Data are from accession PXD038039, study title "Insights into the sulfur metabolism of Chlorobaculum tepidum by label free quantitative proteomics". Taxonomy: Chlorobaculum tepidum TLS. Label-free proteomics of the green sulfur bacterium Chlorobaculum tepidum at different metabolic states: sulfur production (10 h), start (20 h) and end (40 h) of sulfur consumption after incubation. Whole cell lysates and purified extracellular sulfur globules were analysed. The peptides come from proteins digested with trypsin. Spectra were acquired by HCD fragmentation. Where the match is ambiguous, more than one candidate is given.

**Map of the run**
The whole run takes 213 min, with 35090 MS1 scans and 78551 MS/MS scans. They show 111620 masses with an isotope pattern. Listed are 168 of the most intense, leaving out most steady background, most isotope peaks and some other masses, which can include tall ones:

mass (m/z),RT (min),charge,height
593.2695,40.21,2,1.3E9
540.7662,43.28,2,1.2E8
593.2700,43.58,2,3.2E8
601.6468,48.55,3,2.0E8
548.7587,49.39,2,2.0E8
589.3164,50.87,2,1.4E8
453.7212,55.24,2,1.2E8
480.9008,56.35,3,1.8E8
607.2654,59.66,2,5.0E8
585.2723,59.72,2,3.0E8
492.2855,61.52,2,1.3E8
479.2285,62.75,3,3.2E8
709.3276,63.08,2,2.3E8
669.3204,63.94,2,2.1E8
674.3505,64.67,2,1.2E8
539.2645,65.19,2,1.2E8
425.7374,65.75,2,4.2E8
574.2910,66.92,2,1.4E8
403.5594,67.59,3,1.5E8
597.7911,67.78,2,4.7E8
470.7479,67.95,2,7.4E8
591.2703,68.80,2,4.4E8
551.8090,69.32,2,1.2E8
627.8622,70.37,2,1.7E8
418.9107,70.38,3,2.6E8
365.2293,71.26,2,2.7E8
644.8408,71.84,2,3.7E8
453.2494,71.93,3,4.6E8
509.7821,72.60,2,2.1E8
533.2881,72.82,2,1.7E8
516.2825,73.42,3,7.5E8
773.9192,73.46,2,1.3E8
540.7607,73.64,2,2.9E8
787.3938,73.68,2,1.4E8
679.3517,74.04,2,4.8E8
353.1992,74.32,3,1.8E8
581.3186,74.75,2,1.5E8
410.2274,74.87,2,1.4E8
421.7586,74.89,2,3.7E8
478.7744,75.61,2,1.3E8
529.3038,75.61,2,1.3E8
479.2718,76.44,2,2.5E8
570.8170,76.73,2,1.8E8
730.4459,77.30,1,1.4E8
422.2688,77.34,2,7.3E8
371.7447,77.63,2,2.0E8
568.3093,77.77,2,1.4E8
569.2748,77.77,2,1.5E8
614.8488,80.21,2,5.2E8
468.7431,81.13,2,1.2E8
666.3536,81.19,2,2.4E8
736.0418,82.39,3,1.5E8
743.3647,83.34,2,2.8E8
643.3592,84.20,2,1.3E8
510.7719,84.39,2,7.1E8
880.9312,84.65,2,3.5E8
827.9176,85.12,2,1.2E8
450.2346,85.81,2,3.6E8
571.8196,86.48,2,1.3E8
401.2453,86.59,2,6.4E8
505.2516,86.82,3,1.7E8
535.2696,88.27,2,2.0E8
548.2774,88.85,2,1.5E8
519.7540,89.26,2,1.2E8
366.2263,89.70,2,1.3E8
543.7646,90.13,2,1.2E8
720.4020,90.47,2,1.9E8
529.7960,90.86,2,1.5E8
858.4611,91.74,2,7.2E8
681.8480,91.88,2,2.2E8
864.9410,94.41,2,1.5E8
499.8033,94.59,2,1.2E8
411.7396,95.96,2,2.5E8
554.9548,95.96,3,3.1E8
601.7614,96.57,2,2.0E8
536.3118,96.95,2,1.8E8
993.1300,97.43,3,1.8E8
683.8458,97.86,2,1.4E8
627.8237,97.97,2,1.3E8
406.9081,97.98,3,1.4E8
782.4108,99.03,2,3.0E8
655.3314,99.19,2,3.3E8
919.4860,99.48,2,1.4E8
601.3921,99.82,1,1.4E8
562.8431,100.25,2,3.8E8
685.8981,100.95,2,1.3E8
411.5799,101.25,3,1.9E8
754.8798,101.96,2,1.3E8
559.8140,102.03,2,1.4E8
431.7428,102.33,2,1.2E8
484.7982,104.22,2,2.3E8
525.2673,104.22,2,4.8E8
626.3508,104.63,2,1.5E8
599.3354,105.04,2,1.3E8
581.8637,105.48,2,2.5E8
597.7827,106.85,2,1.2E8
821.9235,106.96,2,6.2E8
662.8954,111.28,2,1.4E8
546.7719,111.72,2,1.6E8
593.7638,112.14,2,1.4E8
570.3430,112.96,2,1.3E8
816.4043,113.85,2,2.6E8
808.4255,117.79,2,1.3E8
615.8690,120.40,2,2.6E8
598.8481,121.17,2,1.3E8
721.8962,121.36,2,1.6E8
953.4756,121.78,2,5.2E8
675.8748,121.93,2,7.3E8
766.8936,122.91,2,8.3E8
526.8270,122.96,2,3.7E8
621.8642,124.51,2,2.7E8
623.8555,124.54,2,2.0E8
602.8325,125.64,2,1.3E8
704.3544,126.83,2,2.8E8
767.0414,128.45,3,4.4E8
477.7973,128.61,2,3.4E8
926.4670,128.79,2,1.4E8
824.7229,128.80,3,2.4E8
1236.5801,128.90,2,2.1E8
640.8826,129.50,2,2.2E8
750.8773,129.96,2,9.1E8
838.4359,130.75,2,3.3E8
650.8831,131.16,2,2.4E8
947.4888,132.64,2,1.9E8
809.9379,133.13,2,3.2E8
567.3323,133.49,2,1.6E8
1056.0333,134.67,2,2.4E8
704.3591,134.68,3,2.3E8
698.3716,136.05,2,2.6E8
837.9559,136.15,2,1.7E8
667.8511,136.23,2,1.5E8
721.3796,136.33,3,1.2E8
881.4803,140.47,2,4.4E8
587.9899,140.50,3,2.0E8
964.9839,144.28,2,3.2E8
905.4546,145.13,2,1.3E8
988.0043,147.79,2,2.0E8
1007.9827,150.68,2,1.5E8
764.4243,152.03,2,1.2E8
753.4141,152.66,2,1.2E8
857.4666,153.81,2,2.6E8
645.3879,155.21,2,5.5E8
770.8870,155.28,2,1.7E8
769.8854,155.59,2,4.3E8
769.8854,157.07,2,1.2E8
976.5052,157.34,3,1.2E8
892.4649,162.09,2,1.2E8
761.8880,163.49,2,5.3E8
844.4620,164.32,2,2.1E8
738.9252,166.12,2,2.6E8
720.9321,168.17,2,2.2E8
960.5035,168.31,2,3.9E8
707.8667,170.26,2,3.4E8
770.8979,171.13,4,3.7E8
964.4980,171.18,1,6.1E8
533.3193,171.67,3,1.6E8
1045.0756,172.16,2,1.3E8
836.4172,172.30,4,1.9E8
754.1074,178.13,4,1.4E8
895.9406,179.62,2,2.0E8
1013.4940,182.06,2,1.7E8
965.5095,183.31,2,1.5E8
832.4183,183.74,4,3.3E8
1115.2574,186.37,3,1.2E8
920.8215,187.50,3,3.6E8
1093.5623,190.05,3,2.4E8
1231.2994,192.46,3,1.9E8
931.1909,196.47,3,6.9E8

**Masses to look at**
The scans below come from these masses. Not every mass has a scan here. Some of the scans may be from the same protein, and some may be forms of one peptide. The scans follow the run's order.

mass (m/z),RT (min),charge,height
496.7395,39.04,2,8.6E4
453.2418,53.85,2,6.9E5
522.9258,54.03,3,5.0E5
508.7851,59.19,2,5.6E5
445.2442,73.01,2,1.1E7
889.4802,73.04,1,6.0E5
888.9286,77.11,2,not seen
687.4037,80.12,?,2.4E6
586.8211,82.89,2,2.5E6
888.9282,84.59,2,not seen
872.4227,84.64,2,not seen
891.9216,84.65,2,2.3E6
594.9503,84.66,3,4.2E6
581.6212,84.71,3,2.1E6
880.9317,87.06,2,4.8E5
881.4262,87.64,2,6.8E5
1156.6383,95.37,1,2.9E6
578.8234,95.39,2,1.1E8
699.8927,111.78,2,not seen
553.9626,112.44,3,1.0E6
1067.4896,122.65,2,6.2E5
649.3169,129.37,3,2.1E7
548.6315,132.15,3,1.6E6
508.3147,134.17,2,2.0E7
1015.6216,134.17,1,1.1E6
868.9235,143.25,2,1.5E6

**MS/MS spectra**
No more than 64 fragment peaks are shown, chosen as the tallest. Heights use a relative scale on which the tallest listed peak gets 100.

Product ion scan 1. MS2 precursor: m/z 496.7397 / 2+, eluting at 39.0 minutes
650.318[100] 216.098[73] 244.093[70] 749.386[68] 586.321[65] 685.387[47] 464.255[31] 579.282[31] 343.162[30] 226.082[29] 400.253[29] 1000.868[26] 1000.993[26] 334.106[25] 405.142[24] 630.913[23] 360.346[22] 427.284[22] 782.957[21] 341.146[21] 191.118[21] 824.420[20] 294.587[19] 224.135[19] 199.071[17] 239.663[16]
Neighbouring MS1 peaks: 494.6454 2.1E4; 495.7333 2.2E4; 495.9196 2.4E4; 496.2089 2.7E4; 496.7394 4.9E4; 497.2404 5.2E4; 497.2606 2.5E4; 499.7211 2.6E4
Peptide call: NEVADM[+15.9949]AVK (prob. 99%)
From: ATP synthase subunit b (atpF, Q8KGE9)
Interpreted peaks: 650.318: y6+; 216.098: a2+; 244.093: b2+; 749.386: y7+; 586.321: y6-CH4SO+; 685.387: y7-CH4SO+; 464.255: y4+; 579.282: y5+; 343.162: b3+; 226.082: b2-H2O+; 400.253: y4-CH4SO+; 334.106: ADM[+15.9949] internal; 405.142: ADM[+15.9949]A internal

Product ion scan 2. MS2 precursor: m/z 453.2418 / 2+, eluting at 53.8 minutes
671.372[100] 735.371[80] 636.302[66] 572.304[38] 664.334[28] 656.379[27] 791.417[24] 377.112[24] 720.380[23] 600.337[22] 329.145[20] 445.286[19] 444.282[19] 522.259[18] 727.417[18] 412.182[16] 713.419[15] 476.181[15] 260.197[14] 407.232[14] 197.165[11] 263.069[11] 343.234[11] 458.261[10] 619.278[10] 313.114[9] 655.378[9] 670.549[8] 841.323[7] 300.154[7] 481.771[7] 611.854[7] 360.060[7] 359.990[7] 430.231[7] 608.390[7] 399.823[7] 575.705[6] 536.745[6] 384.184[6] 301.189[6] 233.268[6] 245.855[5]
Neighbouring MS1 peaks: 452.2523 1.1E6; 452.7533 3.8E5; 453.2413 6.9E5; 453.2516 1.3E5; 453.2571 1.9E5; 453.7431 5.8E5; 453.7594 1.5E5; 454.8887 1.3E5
Peptide call: AVVNDM[+15.9949]IK (prob. 99%)
From: ATP synthase subunit b (atpF, Q8KGE9)
Interpreted peaks: 671.372: y6-CH4SO+; 735.371: y6+; 636.302: y5+; 572.304: y5-CH4SO+; 377.112: NDM[+15.9949] internal; 329.145: VND internal; 522.259: y4+; 476.181: VNDM[+15.9949] internal; 260.197: y2+; 407.232: y3+; 343.234: y3-CH4SO+; 458.261: y4-CH4SO+; 619.278: y5-NH3+

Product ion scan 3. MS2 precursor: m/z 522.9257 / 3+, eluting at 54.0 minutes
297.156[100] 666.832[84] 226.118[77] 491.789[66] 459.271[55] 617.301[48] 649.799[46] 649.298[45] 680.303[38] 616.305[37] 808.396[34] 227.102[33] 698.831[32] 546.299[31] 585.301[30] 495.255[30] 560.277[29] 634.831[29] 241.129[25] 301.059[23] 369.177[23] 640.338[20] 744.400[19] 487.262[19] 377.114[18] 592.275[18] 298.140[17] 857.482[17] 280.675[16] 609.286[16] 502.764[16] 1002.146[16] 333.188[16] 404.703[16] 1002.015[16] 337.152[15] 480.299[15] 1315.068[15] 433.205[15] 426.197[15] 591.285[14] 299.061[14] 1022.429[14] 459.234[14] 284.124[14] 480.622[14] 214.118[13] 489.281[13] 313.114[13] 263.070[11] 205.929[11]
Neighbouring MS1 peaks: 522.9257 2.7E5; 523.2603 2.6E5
Peptide call: AVVNDM[+15.9949]IKEM[+15.9949]AASR (prob. 90%)
From: ATP synthase subunit b (atpF, Q8KGE9)
Interpreted peaks: 666.832: y12-CH4SO++; 617.301: y11-CH4SO++; 649.799: y11++ isotope; 649.298: y11++; 680.303: y6+; 616.305: y6-CH4SO+; 808.396: y7+; 698.831: y12++; 560.277: y10-CH4SO++; 744.400: y7-CH4SO+; 487.262: y5-CH4SO+; 592.275: y10++; 857.482: y8-CH4SO+; 609.286: b11-NH3++; 333.188: y3+; 404.703: y7++

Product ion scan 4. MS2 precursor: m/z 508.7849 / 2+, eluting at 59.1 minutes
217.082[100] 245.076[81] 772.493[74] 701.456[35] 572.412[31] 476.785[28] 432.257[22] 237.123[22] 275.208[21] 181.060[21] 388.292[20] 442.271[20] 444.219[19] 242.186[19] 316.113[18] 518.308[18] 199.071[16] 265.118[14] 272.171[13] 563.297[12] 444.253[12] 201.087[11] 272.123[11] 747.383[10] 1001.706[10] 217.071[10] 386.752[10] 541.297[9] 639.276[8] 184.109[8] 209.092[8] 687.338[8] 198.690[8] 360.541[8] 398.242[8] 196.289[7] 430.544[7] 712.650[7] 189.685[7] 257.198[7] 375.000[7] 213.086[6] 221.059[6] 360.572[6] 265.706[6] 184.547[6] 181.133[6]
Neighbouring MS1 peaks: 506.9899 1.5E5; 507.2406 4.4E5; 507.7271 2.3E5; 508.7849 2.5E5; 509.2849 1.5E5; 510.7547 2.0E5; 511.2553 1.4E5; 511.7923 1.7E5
Peptide call: DEAEAILKK (prob. 99%)
From: ATP synthase subunit b (atpF, Q8KGE9)
Interpreted peaks: 217.082: a2+; 245.076: b2+; 772.493: y7+; 701.456: y6+; 572.412: y5+; 275.208: y2+; 388.292: y3+; 442.271: y8-H2O++; 242.186: LK internal; 316.113: b3+; 201.087: EA internal; 272.123: AEA internal; 386.752: y7++; 257.198: y2-H2O+

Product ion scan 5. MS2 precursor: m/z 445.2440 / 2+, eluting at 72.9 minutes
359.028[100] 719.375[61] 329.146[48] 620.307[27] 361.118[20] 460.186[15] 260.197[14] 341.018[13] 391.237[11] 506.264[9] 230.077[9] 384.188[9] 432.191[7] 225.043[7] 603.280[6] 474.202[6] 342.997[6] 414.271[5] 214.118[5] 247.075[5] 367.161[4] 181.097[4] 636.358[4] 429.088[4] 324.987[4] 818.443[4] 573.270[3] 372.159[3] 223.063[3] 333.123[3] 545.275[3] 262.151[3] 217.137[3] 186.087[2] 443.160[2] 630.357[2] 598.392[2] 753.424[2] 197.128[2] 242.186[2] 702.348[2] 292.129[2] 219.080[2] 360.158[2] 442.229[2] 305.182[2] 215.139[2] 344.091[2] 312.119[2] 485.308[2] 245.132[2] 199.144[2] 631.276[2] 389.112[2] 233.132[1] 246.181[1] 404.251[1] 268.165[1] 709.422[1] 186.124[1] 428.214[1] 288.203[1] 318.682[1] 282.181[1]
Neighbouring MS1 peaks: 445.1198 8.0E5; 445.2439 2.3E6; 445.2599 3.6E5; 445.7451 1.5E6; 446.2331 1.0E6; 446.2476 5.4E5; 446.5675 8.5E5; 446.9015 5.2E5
Against scan 2, this peptide measures about 16.00 Da lighter. The peaks in common include scan 2's y2+. Moved by the same mass: that scan's y3+ to 391.237, y4+ to 506.264, y5+ to 620.307, y6+ to 719.375.
Peptide call: AVVNDMIK (prob. 99%)
From: ATP synthase subunit b (atpF, Q8KGE9)
Interpreted peaks: 719.375: y6+; 329.146: VND internal; 620.307: y5+; 361.118: NDM internal; 460.186: VNDM internal; 260.197: y2+; 391.237: y3+; 506.264: y4+; 603.280: y5-NH3+; 474.202: NDMI internal; 818.443: y7+; 242.186: a3+; 702.348: y6-NH3+; 360.158: DMI internal; 428.214: VVND internal

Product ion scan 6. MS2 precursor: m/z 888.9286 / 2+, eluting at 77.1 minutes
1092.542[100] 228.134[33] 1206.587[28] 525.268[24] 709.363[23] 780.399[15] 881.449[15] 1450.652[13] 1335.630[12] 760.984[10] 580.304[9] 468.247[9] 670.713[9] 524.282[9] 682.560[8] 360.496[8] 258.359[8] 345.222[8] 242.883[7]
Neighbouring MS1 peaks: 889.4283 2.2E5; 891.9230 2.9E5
Peptide call: no confident match

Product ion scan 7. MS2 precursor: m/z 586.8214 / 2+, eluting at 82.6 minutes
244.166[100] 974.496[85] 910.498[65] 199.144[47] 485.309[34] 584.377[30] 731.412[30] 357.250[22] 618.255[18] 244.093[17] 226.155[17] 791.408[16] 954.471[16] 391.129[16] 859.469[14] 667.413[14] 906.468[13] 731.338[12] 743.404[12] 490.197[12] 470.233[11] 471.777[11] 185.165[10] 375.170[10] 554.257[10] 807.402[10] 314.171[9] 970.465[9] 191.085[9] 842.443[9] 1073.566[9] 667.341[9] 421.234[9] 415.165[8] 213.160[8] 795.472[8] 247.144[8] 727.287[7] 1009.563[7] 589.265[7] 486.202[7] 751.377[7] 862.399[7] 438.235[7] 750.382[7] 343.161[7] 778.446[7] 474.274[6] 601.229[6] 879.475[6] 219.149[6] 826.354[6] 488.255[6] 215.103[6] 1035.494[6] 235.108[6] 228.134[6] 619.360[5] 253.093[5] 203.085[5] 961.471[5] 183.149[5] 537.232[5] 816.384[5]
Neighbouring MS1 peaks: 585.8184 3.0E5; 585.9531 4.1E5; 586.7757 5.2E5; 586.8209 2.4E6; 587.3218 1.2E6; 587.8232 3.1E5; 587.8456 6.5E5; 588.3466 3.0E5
Peptide call: VVDQM[+15.9949]VGALPK (prob. 99%)
From: Thioredoxin 2 (trx2, Q8KE49)
Interpreted peaks: 244.166: y2+; 974.496: y9+; 910.498: y9-CH4SO+; 199.144: b2+; 485.309: y5+; 584.377: y6+; 731.412: y7+; 357.250: y3+; 244.093: DQ internal; 226.155: y2-H2O+; 391.129: DQM[+15.9949] internal; 859.469: y8+; 667.413: y7-CH4SO+; 490.197: VDQM[+15.9949] internal; 375.170: QM[+15.9949]V internal; 314.171: b3+; 842.443: y8-NH3+; 1073.566: y10+; 795.472: y8-CH4SO+; 1009.563: y10-CH4SO+; 589.265: b5+; 343.161: VDQ internal; 215.103: VD internal; 228.134: VGA internal; 816.384: b8+

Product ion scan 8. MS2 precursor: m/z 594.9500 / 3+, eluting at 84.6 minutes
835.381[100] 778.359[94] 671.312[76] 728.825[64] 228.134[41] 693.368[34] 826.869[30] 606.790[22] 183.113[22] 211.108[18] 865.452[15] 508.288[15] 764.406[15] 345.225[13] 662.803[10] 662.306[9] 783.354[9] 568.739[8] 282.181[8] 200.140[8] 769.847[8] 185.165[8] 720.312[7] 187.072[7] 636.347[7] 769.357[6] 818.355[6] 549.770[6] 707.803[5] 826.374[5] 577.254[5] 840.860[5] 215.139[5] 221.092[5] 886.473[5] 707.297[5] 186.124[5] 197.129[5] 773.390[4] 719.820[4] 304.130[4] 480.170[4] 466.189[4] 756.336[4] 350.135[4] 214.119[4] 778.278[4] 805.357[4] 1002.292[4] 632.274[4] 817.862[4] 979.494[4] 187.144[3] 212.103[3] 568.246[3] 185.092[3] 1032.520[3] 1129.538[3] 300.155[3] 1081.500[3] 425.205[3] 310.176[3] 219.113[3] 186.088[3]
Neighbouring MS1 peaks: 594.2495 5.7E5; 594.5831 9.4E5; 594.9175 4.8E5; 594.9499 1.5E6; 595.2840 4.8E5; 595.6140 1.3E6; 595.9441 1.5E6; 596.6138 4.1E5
Peptide call: LNVDENPNTAGQYGIR with a sodium ion in place of a proton (+21.982 Da) (unlocalised) (prob. 90%)
From: Thioredoxin 2 (trx2, Q8KE49)
Interpreted peaks: 835.381: y15++; 778.359: y14++; 671.312: y12++; 728.825: y13++; 228.134: b2+; 693.368: y6+; 826.869: y15-NH3++; 211.108: b2-NH3+; 865.452: y8+; 508.288: y4+; 764.406: y7+; 345.225: y3+; 662.803: y12-NH3++; 662.306: y12-H2O++; 200.140: a2+; 769.847: y14-NH3++; 720.312: y13-NH3++; 636.347: y5+; 769.357: y14-H2O++; 826.374: y15-H2O++; 221.092: YG internal; 707.297: b6+; 186.124: NV-CO internal; 719.820: y13-H2O++; 480.170: NVDE[+21.9819] internal; 214.119: NV internal; 979.494: y9+; 212.103: NP internal; 425.205: b4-NH3+; 310.176: b3-NH3+; 186.088: GQ internal

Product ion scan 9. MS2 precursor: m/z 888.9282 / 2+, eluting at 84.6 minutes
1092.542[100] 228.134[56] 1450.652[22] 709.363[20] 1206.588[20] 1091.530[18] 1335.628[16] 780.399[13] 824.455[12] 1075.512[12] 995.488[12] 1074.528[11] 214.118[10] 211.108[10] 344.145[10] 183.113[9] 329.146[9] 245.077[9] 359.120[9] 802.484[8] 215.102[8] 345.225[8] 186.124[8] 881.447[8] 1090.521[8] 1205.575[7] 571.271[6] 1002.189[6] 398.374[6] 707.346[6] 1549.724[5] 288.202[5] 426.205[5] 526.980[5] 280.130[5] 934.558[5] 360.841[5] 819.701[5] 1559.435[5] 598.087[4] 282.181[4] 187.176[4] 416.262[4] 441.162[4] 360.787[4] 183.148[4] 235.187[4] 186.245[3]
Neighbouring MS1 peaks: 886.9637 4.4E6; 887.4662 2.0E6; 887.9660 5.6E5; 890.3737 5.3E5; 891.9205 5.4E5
Peptide call: none found

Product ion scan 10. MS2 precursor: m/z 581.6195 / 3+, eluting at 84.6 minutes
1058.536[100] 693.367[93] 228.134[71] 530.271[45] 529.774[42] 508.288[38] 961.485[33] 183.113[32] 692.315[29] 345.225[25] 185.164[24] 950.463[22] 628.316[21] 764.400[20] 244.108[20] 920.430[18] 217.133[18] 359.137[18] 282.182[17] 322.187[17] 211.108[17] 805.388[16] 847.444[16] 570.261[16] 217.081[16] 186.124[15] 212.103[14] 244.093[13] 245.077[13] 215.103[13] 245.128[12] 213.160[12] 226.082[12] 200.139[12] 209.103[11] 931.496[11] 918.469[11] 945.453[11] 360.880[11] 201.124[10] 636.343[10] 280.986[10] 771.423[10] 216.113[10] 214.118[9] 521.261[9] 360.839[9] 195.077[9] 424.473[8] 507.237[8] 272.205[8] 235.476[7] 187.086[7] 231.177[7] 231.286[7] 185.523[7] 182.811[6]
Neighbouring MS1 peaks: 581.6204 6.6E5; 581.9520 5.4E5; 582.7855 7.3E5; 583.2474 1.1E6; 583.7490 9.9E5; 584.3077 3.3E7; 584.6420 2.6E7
Relative to scan 8, this peptide measures about 39.99 Da lighter. The peaks in common include that scan's b2+, y3+, y4+, y5+, y6+ and y7+.
Peptide call: LNVDENPNT[-18.0106]AGQYGIR (prob. 90%)
From: Thioredoxin 2 (trx2, Q8KE49)
Interpreted peaks: 1058.536: y10+; 693.367: y6+; 228.134: b2+; 530.271: y10++ isotope; 529.774: y10++; 508.288: y4+; 961.485: y9+; 345.225: y3+; 764.400: y7+; 211.108: b2-NH3+; 847.444: y8+; 217.081: DE-CO internal; 186.124: NV-CO internal; 212.103: NP internal; 244.093: EN internal; 245.077: DE internal; 215.103: VD internal; 226.082: EN-H2O internal; 200.139: a2+; 636.343: y5+; 214.118: NV internal; 521.261: y10-NH3++

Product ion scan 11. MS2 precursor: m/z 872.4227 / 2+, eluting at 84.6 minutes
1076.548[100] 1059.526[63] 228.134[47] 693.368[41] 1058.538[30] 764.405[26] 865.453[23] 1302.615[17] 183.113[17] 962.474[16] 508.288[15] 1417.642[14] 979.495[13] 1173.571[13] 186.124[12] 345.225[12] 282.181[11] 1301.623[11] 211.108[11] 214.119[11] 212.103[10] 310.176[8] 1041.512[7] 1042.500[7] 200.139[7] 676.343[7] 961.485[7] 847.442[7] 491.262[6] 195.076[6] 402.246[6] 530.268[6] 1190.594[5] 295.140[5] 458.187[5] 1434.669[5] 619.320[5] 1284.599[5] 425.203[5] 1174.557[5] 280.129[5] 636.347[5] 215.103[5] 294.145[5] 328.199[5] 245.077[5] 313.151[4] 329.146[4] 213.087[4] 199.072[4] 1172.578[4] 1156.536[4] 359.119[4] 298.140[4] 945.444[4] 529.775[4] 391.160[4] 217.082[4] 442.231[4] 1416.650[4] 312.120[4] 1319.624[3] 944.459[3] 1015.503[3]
Peptide call: unknown

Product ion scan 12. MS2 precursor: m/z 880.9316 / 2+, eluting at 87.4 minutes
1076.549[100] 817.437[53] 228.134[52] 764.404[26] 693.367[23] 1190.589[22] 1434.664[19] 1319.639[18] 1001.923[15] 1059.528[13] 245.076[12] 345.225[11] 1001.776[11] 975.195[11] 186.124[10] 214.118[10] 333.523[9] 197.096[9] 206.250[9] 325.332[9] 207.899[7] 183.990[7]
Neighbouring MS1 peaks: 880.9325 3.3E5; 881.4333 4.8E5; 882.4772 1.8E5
Compared with scan 10, this peptide measures about 18.01 Da heavier. The peaks in common include scan 10's b2+, y3+, y6+ and y7+. Moved by the same mass: scan 10's y10+ to 1076.549.
Peptide call: LNVDENPNTAGQYGIR (prob. 99%)
From: Thioredoxin 2 (trx2, Q8KE49)
Interpreted peaks: 1076.549: y10+; 228.134: b2+; 764.404: y7+; 693.367: y6+; 1190.589: y11+; 1434.664: y13+; 1319.639: y12+; 1059.528: y10-NH3+; 245.076: DE internal; 345.225: y3+; 186.124: NV-CO internal; 214.118: NV internal

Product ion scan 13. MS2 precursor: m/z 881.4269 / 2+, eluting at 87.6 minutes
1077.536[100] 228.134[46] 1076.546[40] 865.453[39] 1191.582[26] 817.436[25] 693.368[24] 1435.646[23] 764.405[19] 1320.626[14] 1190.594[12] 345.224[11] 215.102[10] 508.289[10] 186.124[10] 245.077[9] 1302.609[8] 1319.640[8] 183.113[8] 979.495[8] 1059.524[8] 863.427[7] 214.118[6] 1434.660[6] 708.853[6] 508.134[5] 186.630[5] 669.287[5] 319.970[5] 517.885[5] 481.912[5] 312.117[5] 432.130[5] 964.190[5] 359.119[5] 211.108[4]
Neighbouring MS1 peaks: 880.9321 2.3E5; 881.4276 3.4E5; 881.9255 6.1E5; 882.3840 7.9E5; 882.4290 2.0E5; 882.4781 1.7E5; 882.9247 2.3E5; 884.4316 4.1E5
Compared with scan 12, this peptide measures about 0.99 Da heavier. The peaks in common include that scan's b2+, y3+, y6+, y7+ and y10+. Shifted by that mass: scan 12's y11+ to 1191.582, y12+ to 1320.626, y13+ to 1435.646.
Peptide call: LNVDEN[+0.9840]PNTAGQYGIR (prob. 85%) / LNVDENPN[+0.9840]TAGQYGIR (prob. 10%)
From: Thioredoxin 2 (trx2, Q8KE49)
Interpreted peaks under the best match: 228.134: b2+; 1076.546: y10+; 865.453: y8+; 1191.582: y11+; 693.368: y6+; 1435.646: y13+; 764.405: y7+; 1320.626: y12+; 345.224: y3+; 215.102: VD internal; 508.289: y4+; 186.124: NV-CO internal; 245.077: DE internal; 1302.609: y12-H2O+; 979.495: y9+; 1059.524: y10-NH3+; 214.118: NV internal; 211.108: b2-NH3+

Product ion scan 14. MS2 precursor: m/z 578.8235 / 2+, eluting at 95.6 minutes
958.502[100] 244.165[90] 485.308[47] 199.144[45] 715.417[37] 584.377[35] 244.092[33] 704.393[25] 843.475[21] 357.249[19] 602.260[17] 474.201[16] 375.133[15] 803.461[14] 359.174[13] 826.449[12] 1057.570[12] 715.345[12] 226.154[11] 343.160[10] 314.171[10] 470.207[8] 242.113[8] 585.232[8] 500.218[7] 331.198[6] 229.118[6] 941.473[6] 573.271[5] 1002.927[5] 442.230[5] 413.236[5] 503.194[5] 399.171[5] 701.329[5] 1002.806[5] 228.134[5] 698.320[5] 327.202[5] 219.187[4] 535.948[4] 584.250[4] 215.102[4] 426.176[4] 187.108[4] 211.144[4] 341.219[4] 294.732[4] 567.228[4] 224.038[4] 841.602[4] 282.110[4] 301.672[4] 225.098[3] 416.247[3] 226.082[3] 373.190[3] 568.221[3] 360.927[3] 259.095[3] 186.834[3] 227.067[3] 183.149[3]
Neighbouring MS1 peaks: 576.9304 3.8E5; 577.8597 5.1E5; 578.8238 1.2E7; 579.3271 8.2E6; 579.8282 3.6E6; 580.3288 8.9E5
Relative to scan 7, the neutral mass is about 16.00 Da lighter. The peaks in common include scan 7's b2+, b3+, y2+, y3+, y5+ and y6+. Shifted by that mass: scan 7's b5+ to 573.271, y7+ to 715.417, y8+ to 843.475, y9+ to 958.502, y10+ to 1057.570.
Peptide call: VVDQMVGALPK (prob. 99%)
From: Thioredoxin 2 (trx2, Q8KE49)
Interpreted peaks: 958.502: y9+; 244.165: y2+; 485.308: y5+; 199.144: b2+; 715.417: y7+; 584.377: y6+; 244.092: DQ internal; 843.475: y8+; 357.249: y3+; 474.201: VDQM internal; 375.133: DQM internal; 359.174: QMV internal; 826.449: y8-NH3+; 1057.570: y10+; 226.154: y2-H2O+; 343.160: VDQ internal; 314.171: b3+; 941.473: y9-NH3+; 573.271: b5+; 442.230: b4+; 228.134: VGA internal; 215.102: VD internal; 187.108: VD-CO internal; 211.144: LP internal; 341.219: VGAL internal; 183.149: LP-CO internal

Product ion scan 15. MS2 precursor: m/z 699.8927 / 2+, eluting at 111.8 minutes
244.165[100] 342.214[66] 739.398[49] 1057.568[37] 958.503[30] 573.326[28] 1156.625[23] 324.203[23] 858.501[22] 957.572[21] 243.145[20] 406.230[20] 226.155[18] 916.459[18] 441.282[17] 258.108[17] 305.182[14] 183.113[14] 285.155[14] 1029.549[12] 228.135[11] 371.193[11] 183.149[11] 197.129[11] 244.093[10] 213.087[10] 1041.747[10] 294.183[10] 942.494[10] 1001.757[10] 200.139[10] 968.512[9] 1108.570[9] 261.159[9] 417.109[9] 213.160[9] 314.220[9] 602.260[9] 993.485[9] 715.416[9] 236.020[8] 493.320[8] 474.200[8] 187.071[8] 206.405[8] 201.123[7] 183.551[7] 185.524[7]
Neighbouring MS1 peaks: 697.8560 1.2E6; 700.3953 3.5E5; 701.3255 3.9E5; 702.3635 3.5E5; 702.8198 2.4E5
Relative to scan 14, this peptide measures about 242.14 Da heavier. The peaks in common include scan 14's y2+, y7+, y9+ and y10+. Shifted by that mass: scan 14's b2+ to 441.282 (b5+ here).
Peptide call: GGKVVDQMVGALPK (prob. 90%)
From: Thioredoxin 2 (trx2, Q8KE49)
Interpreted peaks: 244.165: y2+; 342.214: b4+; 1057.568: y10+; 958.503: y9+; 324.203: b4-H2O+; 243.145: b3+; 226.155: y2-H2O+; 441.282: b5+; 228.135: VGA internal; 314.220: a4+; 715.416: y7+; 474.200: VDQM internal

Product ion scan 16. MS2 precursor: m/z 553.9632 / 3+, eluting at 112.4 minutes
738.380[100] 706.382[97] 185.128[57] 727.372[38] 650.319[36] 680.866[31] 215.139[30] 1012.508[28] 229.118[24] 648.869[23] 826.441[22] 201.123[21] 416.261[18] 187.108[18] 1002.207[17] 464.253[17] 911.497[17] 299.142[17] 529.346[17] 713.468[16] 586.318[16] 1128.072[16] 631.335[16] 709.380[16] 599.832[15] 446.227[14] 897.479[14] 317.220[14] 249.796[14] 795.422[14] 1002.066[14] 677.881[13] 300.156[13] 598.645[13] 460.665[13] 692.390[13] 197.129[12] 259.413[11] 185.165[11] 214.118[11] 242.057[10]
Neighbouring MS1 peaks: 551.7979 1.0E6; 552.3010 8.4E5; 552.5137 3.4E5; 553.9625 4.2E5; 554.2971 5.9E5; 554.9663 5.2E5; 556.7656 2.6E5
Compared with scan 1, the neutral mass is about 667.40 Da heavier. Shared peaks include scan 1's y4+ and y6+. Moved by the same mass: that scan's b2+ to 911.497 (b8+ here).
Peptide call: ALDVLRNEVADM[+15.9949]AVK (prob. 99%)
From: ATP synthase subunit b (atpF, Q8KGE9)
Interpreted peaks: 738.380: y13++; 706.382: y13-CH4SO++; 185.128: b2+; 650.319: y6+; 680.866: y12++; 648.869: y12-CH4SO++; 464.253: y4+; 911.497: b8+; 586.318: y6-CH4SO+; 631.335: y11++; 317.220: y3+; 300.156: b3+

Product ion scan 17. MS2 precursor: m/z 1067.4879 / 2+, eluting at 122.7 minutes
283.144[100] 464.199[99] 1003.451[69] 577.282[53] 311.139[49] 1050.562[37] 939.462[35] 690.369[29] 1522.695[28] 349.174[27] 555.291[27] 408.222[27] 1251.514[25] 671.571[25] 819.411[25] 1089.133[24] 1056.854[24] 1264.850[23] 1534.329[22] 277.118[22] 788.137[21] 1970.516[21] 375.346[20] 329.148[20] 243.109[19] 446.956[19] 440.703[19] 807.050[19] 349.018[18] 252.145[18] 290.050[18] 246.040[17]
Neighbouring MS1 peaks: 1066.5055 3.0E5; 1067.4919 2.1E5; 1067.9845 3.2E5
Peptide call: YFEATDQNFQAEILN[+0.9840]SDK (prob. 90%)
From: Thioredoxin 2 (trx2, Q8KE49)
Interpreted peaks: 283.144: a2+; 464.199: y4+; 577.282: y5+; 311.139: b2+; 690.369: y6+; 1522.695: y13+; 349.174: y3+; 819.411: y7+; 277.118: FE internal; 329.148: QAE internal; 243.109: QN internal

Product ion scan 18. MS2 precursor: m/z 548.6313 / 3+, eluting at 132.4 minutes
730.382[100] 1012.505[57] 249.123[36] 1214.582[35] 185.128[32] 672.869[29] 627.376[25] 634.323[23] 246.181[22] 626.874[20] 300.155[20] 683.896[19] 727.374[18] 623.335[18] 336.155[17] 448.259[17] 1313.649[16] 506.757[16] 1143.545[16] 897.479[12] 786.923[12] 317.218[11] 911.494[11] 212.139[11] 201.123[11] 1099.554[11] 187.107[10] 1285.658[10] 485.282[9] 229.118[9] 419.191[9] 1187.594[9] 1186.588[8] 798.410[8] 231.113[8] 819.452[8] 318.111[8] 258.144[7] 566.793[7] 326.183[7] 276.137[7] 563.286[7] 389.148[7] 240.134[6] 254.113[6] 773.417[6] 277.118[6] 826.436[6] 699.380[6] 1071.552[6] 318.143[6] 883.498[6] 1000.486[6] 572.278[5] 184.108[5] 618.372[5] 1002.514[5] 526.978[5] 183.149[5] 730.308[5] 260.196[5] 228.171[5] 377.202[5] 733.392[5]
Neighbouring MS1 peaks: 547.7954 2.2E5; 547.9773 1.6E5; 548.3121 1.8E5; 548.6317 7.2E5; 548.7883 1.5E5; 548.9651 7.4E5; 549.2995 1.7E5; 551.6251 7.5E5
Relative to scan 16, this peptide measures about 16.00 Da lighter. Recurring here: that scan's b2+, b3+, b8+ and y3+. Shifted by that mass, divided by the ion's charge: that scan's y4+ to 448.259, y6+ to 634.323, y11++ to 623.335, y12++ to 672.869, y13++ to 730.382.
Peptide call: ALDVLRNEVADMAVK (prob. 99%)
From: ATP synthase subunit b (atpF, Q8KGE9)
Interpreted peaks: 730.382: y13++; 185.128: b2+; 672.869: y12++; 634.323: y6+; 246.181: y2+; 300.155: b3+; 623.335: y11++; 448.259: y4+; 786.923: y14++; 317.218: y3+; 911.494: b8+; 318.111: ADM internal; 566.793: y10++; 563.286: y5+; 389.148: ADMA internal; 883.498: a8+; 228.171: y2-H2O+; 733.392: y7+

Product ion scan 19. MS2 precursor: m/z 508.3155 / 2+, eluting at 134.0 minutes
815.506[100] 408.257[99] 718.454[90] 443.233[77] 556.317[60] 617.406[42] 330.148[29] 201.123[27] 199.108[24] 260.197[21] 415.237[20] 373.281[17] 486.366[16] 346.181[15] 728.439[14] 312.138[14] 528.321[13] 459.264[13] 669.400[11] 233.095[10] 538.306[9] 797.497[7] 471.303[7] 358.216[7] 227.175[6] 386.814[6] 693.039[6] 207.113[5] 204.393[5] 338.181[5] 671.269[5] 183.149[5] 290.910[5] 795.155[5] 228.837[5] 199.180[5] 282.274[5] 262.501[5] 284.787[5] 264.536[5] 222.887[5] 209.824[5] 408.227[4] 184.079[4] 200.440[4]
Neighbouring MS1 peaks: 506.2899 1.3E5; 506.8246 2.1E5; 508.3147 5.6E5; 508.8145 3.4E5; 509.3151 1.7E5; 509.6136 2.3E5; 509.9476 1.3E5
Peptide call: SIPTMLIIK (prob. 99%)
From: Thioredoxin 2 (trx2, Q8KE49)
Interpreted peaks: 815.506: y7+; 408.257: y7++; 718.454: y6+; 443.233: IPTM internal; 556.317: PTMLI internal; 617.406: y5+; 330.148: PTM internal; 201.123: b2+; 199.108: PT internal; 260.197: y2+; 373.281: y3+; 486.366: y4+; 346.181: TML internal; 312.138: PTM-H2O internal; 459.264: TMLI internal; 669.400: PTMLII internal; 233.095: TM internal; 797.497: y7-H2O+; 471.303: MLII internal; 358.216: MLI internal; 227.175: LI internal; 199.180: LI-CO internal

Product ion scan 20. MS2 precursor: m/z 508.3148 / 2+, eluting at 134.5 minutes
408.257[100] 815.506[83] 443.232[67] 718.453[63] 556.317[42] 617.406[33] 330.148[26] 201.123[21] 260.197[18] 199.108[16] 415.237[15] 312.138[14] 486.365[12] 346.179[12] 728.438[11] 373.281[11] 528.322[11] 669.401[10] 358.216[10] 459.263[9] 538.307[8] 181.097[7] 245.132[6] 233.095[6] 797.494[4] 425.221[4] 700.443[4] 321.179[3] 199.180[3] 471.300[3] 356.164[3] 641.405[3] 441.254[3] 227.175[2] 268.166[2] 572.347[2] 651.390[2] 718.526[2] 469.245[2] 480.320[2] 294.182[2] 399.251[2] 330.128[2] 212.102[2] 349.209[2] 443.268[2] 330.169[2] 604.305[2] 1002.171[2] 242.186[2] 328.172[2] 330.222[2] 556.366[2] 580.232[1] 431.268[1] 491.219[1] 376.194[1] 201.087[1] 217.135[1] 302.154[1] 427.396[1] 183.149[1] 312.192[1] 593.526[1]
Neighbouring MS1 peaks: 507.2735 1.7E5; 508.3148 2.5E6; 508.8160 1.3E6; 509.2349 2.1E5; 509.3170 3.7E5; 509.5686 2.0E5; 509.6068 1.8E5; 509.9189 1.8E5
The same precursor as scan 19. Shared peaks include scan 19's b2+, y2+, y3+, y4+, y5+, y6+, y7+ and y7++.
Peptide call: SIPTMLIIK (prob. 99%)
From: Thioredoxin 2 (trx2, Q8KE49)
Interpreted peaks: 408.257: y7++; 815.506: y7+; 443.232: IPTM internal; 718.453: y6+; 556.317: PTMLI internal; 617.406: y5+; 330.148: PTM internal; 201.123: b2+; 260.197: y2+; 199.108: PT internal; 312.138: PTM-H2O internal; 486.365: y4+; 346.179: TML internal; 373.281: y3+; 669.401: PTMLII internal; 358.216: MLI internal; 459.263: TMLI internal; 181.097: PT-H2O internal; 245.132: ML internal; 233.095: TM internal; 797.494: y7-H2O+; 700.443: y6-H2O+; 199.180: LI-CO internal; 471.300: MLII internal; 227.175: LI internal; 294.182: IPT-H2O internal; 399.251: y7-H2O++; 242.186: y2-H2O+; 328.172: TML-H2O internal; 217.135: ML-CO internal; 312.192: IPT internal

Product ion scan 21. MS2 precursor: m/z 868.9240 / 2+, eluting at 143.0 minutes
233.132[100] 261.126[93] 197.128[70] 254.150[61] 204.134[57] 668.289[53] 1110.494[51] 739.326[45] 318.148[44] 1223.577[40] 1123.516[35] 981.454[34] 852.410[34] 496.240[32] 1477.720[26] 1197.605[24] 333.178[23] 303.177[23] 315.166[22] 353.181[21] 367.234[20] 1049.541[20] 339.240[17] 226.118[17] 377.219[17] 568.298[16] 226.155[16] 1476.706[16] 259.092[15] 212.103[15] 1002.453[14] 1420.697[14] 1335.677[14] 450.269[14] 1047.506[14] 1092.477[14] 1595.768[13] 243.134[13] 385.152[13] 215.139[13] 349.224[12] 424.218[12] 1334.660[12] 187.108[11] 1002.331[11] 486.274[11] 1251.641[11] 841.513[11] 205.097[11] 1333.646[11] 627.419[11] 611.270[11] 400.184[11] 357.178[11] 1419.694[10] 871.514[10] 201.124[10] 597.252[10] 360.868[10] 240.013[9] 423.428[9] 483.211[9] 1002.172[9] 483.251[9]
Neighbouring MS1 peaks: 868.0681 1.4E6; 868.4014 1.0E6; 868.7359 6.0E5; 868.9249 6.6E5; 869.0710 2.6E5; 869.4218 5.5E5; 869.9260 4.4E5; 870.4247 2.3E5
Peptide call: M[+15.9949]LGPVIEELAGDYEGK (prob. 99%)
From: Thioredoxin 2 (trx2, Q8KE49)
Interpreted peaks: 233.132: a2+; 261.126: b2+; 197.128: b2-CH4SO+; 254.150: b3-CH4SO+; 204.134: y2+; 668.289: y6+; 1110.494: y10+; 739.326: y7+; 318.148: b3+; 1223.577: y11+; 981.454: y9+; 852.410: y8+; 496.240: y4+; 333.178: y3+; 315.166: y3-H2O+; 367.234: LGPV internal; 568.298: PVIEE internal; 259.092: EE internal; 1420.697: y13+ isotope; 450.269: b5-CH4SO+; 1092.477: y10-H2O+; 243.134: IE internal; 215.139: IE-CO internal; 187.108: y2-NH3+; 611.270: y5+; 357.178: LAGD internal; 1419.694: y13+

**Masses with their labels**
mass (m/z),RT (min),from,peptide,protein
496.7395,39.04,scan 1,NEVADM[+15.9949]AVK,atpF
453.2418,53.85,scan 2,AVVNDM[+15.9949]IK,atpF
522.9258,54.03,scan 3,AVVNDM[+15.9949]IKEM[+15.9949]AASR,atpF
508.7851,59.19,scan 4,DEAEAILKK,atpF
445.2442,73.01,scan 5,AVVNDMIK,atpF
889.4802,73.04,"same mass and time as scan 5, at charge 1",AVVNDMIK,atpF
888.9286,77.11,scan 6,not assigned,-
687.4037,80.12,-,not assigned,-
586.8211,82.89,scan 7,VVDQM[+15.9949]VGALPK,trx2
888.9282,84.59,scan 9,not assigned,-
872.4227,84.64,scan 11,not assigned,-
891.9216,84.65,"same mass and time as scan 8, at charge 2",LNVDENPNTAGQYGIR + a sodium ion in place of a proton (+21.982 Da) (site open),trx2
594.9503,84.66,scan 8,"LNVDENPNTAGQYGIR plus a sodium ion in place of a proton (+21.982 Da), site not determined",trx2
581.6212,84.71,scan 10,LNVDENPNT[-18.0106]AGQYGIR,trx2
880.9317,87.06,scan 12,LNVDENPNTAGQYGIR,trx2
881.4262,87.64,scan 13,LNVDEN[+0.9840]PNTAGQYGIR (site uncertain),trx2
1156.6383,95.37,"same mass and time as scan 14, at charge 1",VVDQMVGALPK,trx2
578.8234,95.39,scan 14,VVDQMVGALPK,trx2
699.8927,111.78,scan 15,GGKVVDQMVGALPK,trx2
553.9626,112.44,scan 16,ALDVLRNEVADM[+15.9949]AVK,atpF
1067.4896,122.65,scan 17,YFEATDQNFQAEILN[+0.9840]SDK,trx2
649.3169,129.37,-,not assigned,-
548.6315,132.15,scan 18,ALDVLRNEVADMAVK,atpF
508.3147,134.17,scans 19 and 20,SIPTMLIIK,trx2
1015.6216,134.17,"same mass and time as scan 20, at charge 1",SIPTMLIIK,trx2
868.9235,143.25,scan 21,M[+15.9949]LGPVIEELAGDYEGK,trx2

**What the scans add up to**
- Scans 1, 2, 3, 4, 5, 16 and 18: 5 peptides of ATP synthase subunit b (atpF, Q8KGE9). These scans cover residues 66-74, 130-144 and 161-174 of its 175 residues.
- Scans 7, 8, 10, 12, 13, 14, 15, 17, 19, 20 and 21: 6 peptides of Thioredoxin 2 (trx2, Q8KE49). These scans cover residues 5-22, 38-53 and 59-97 of its 109 residues.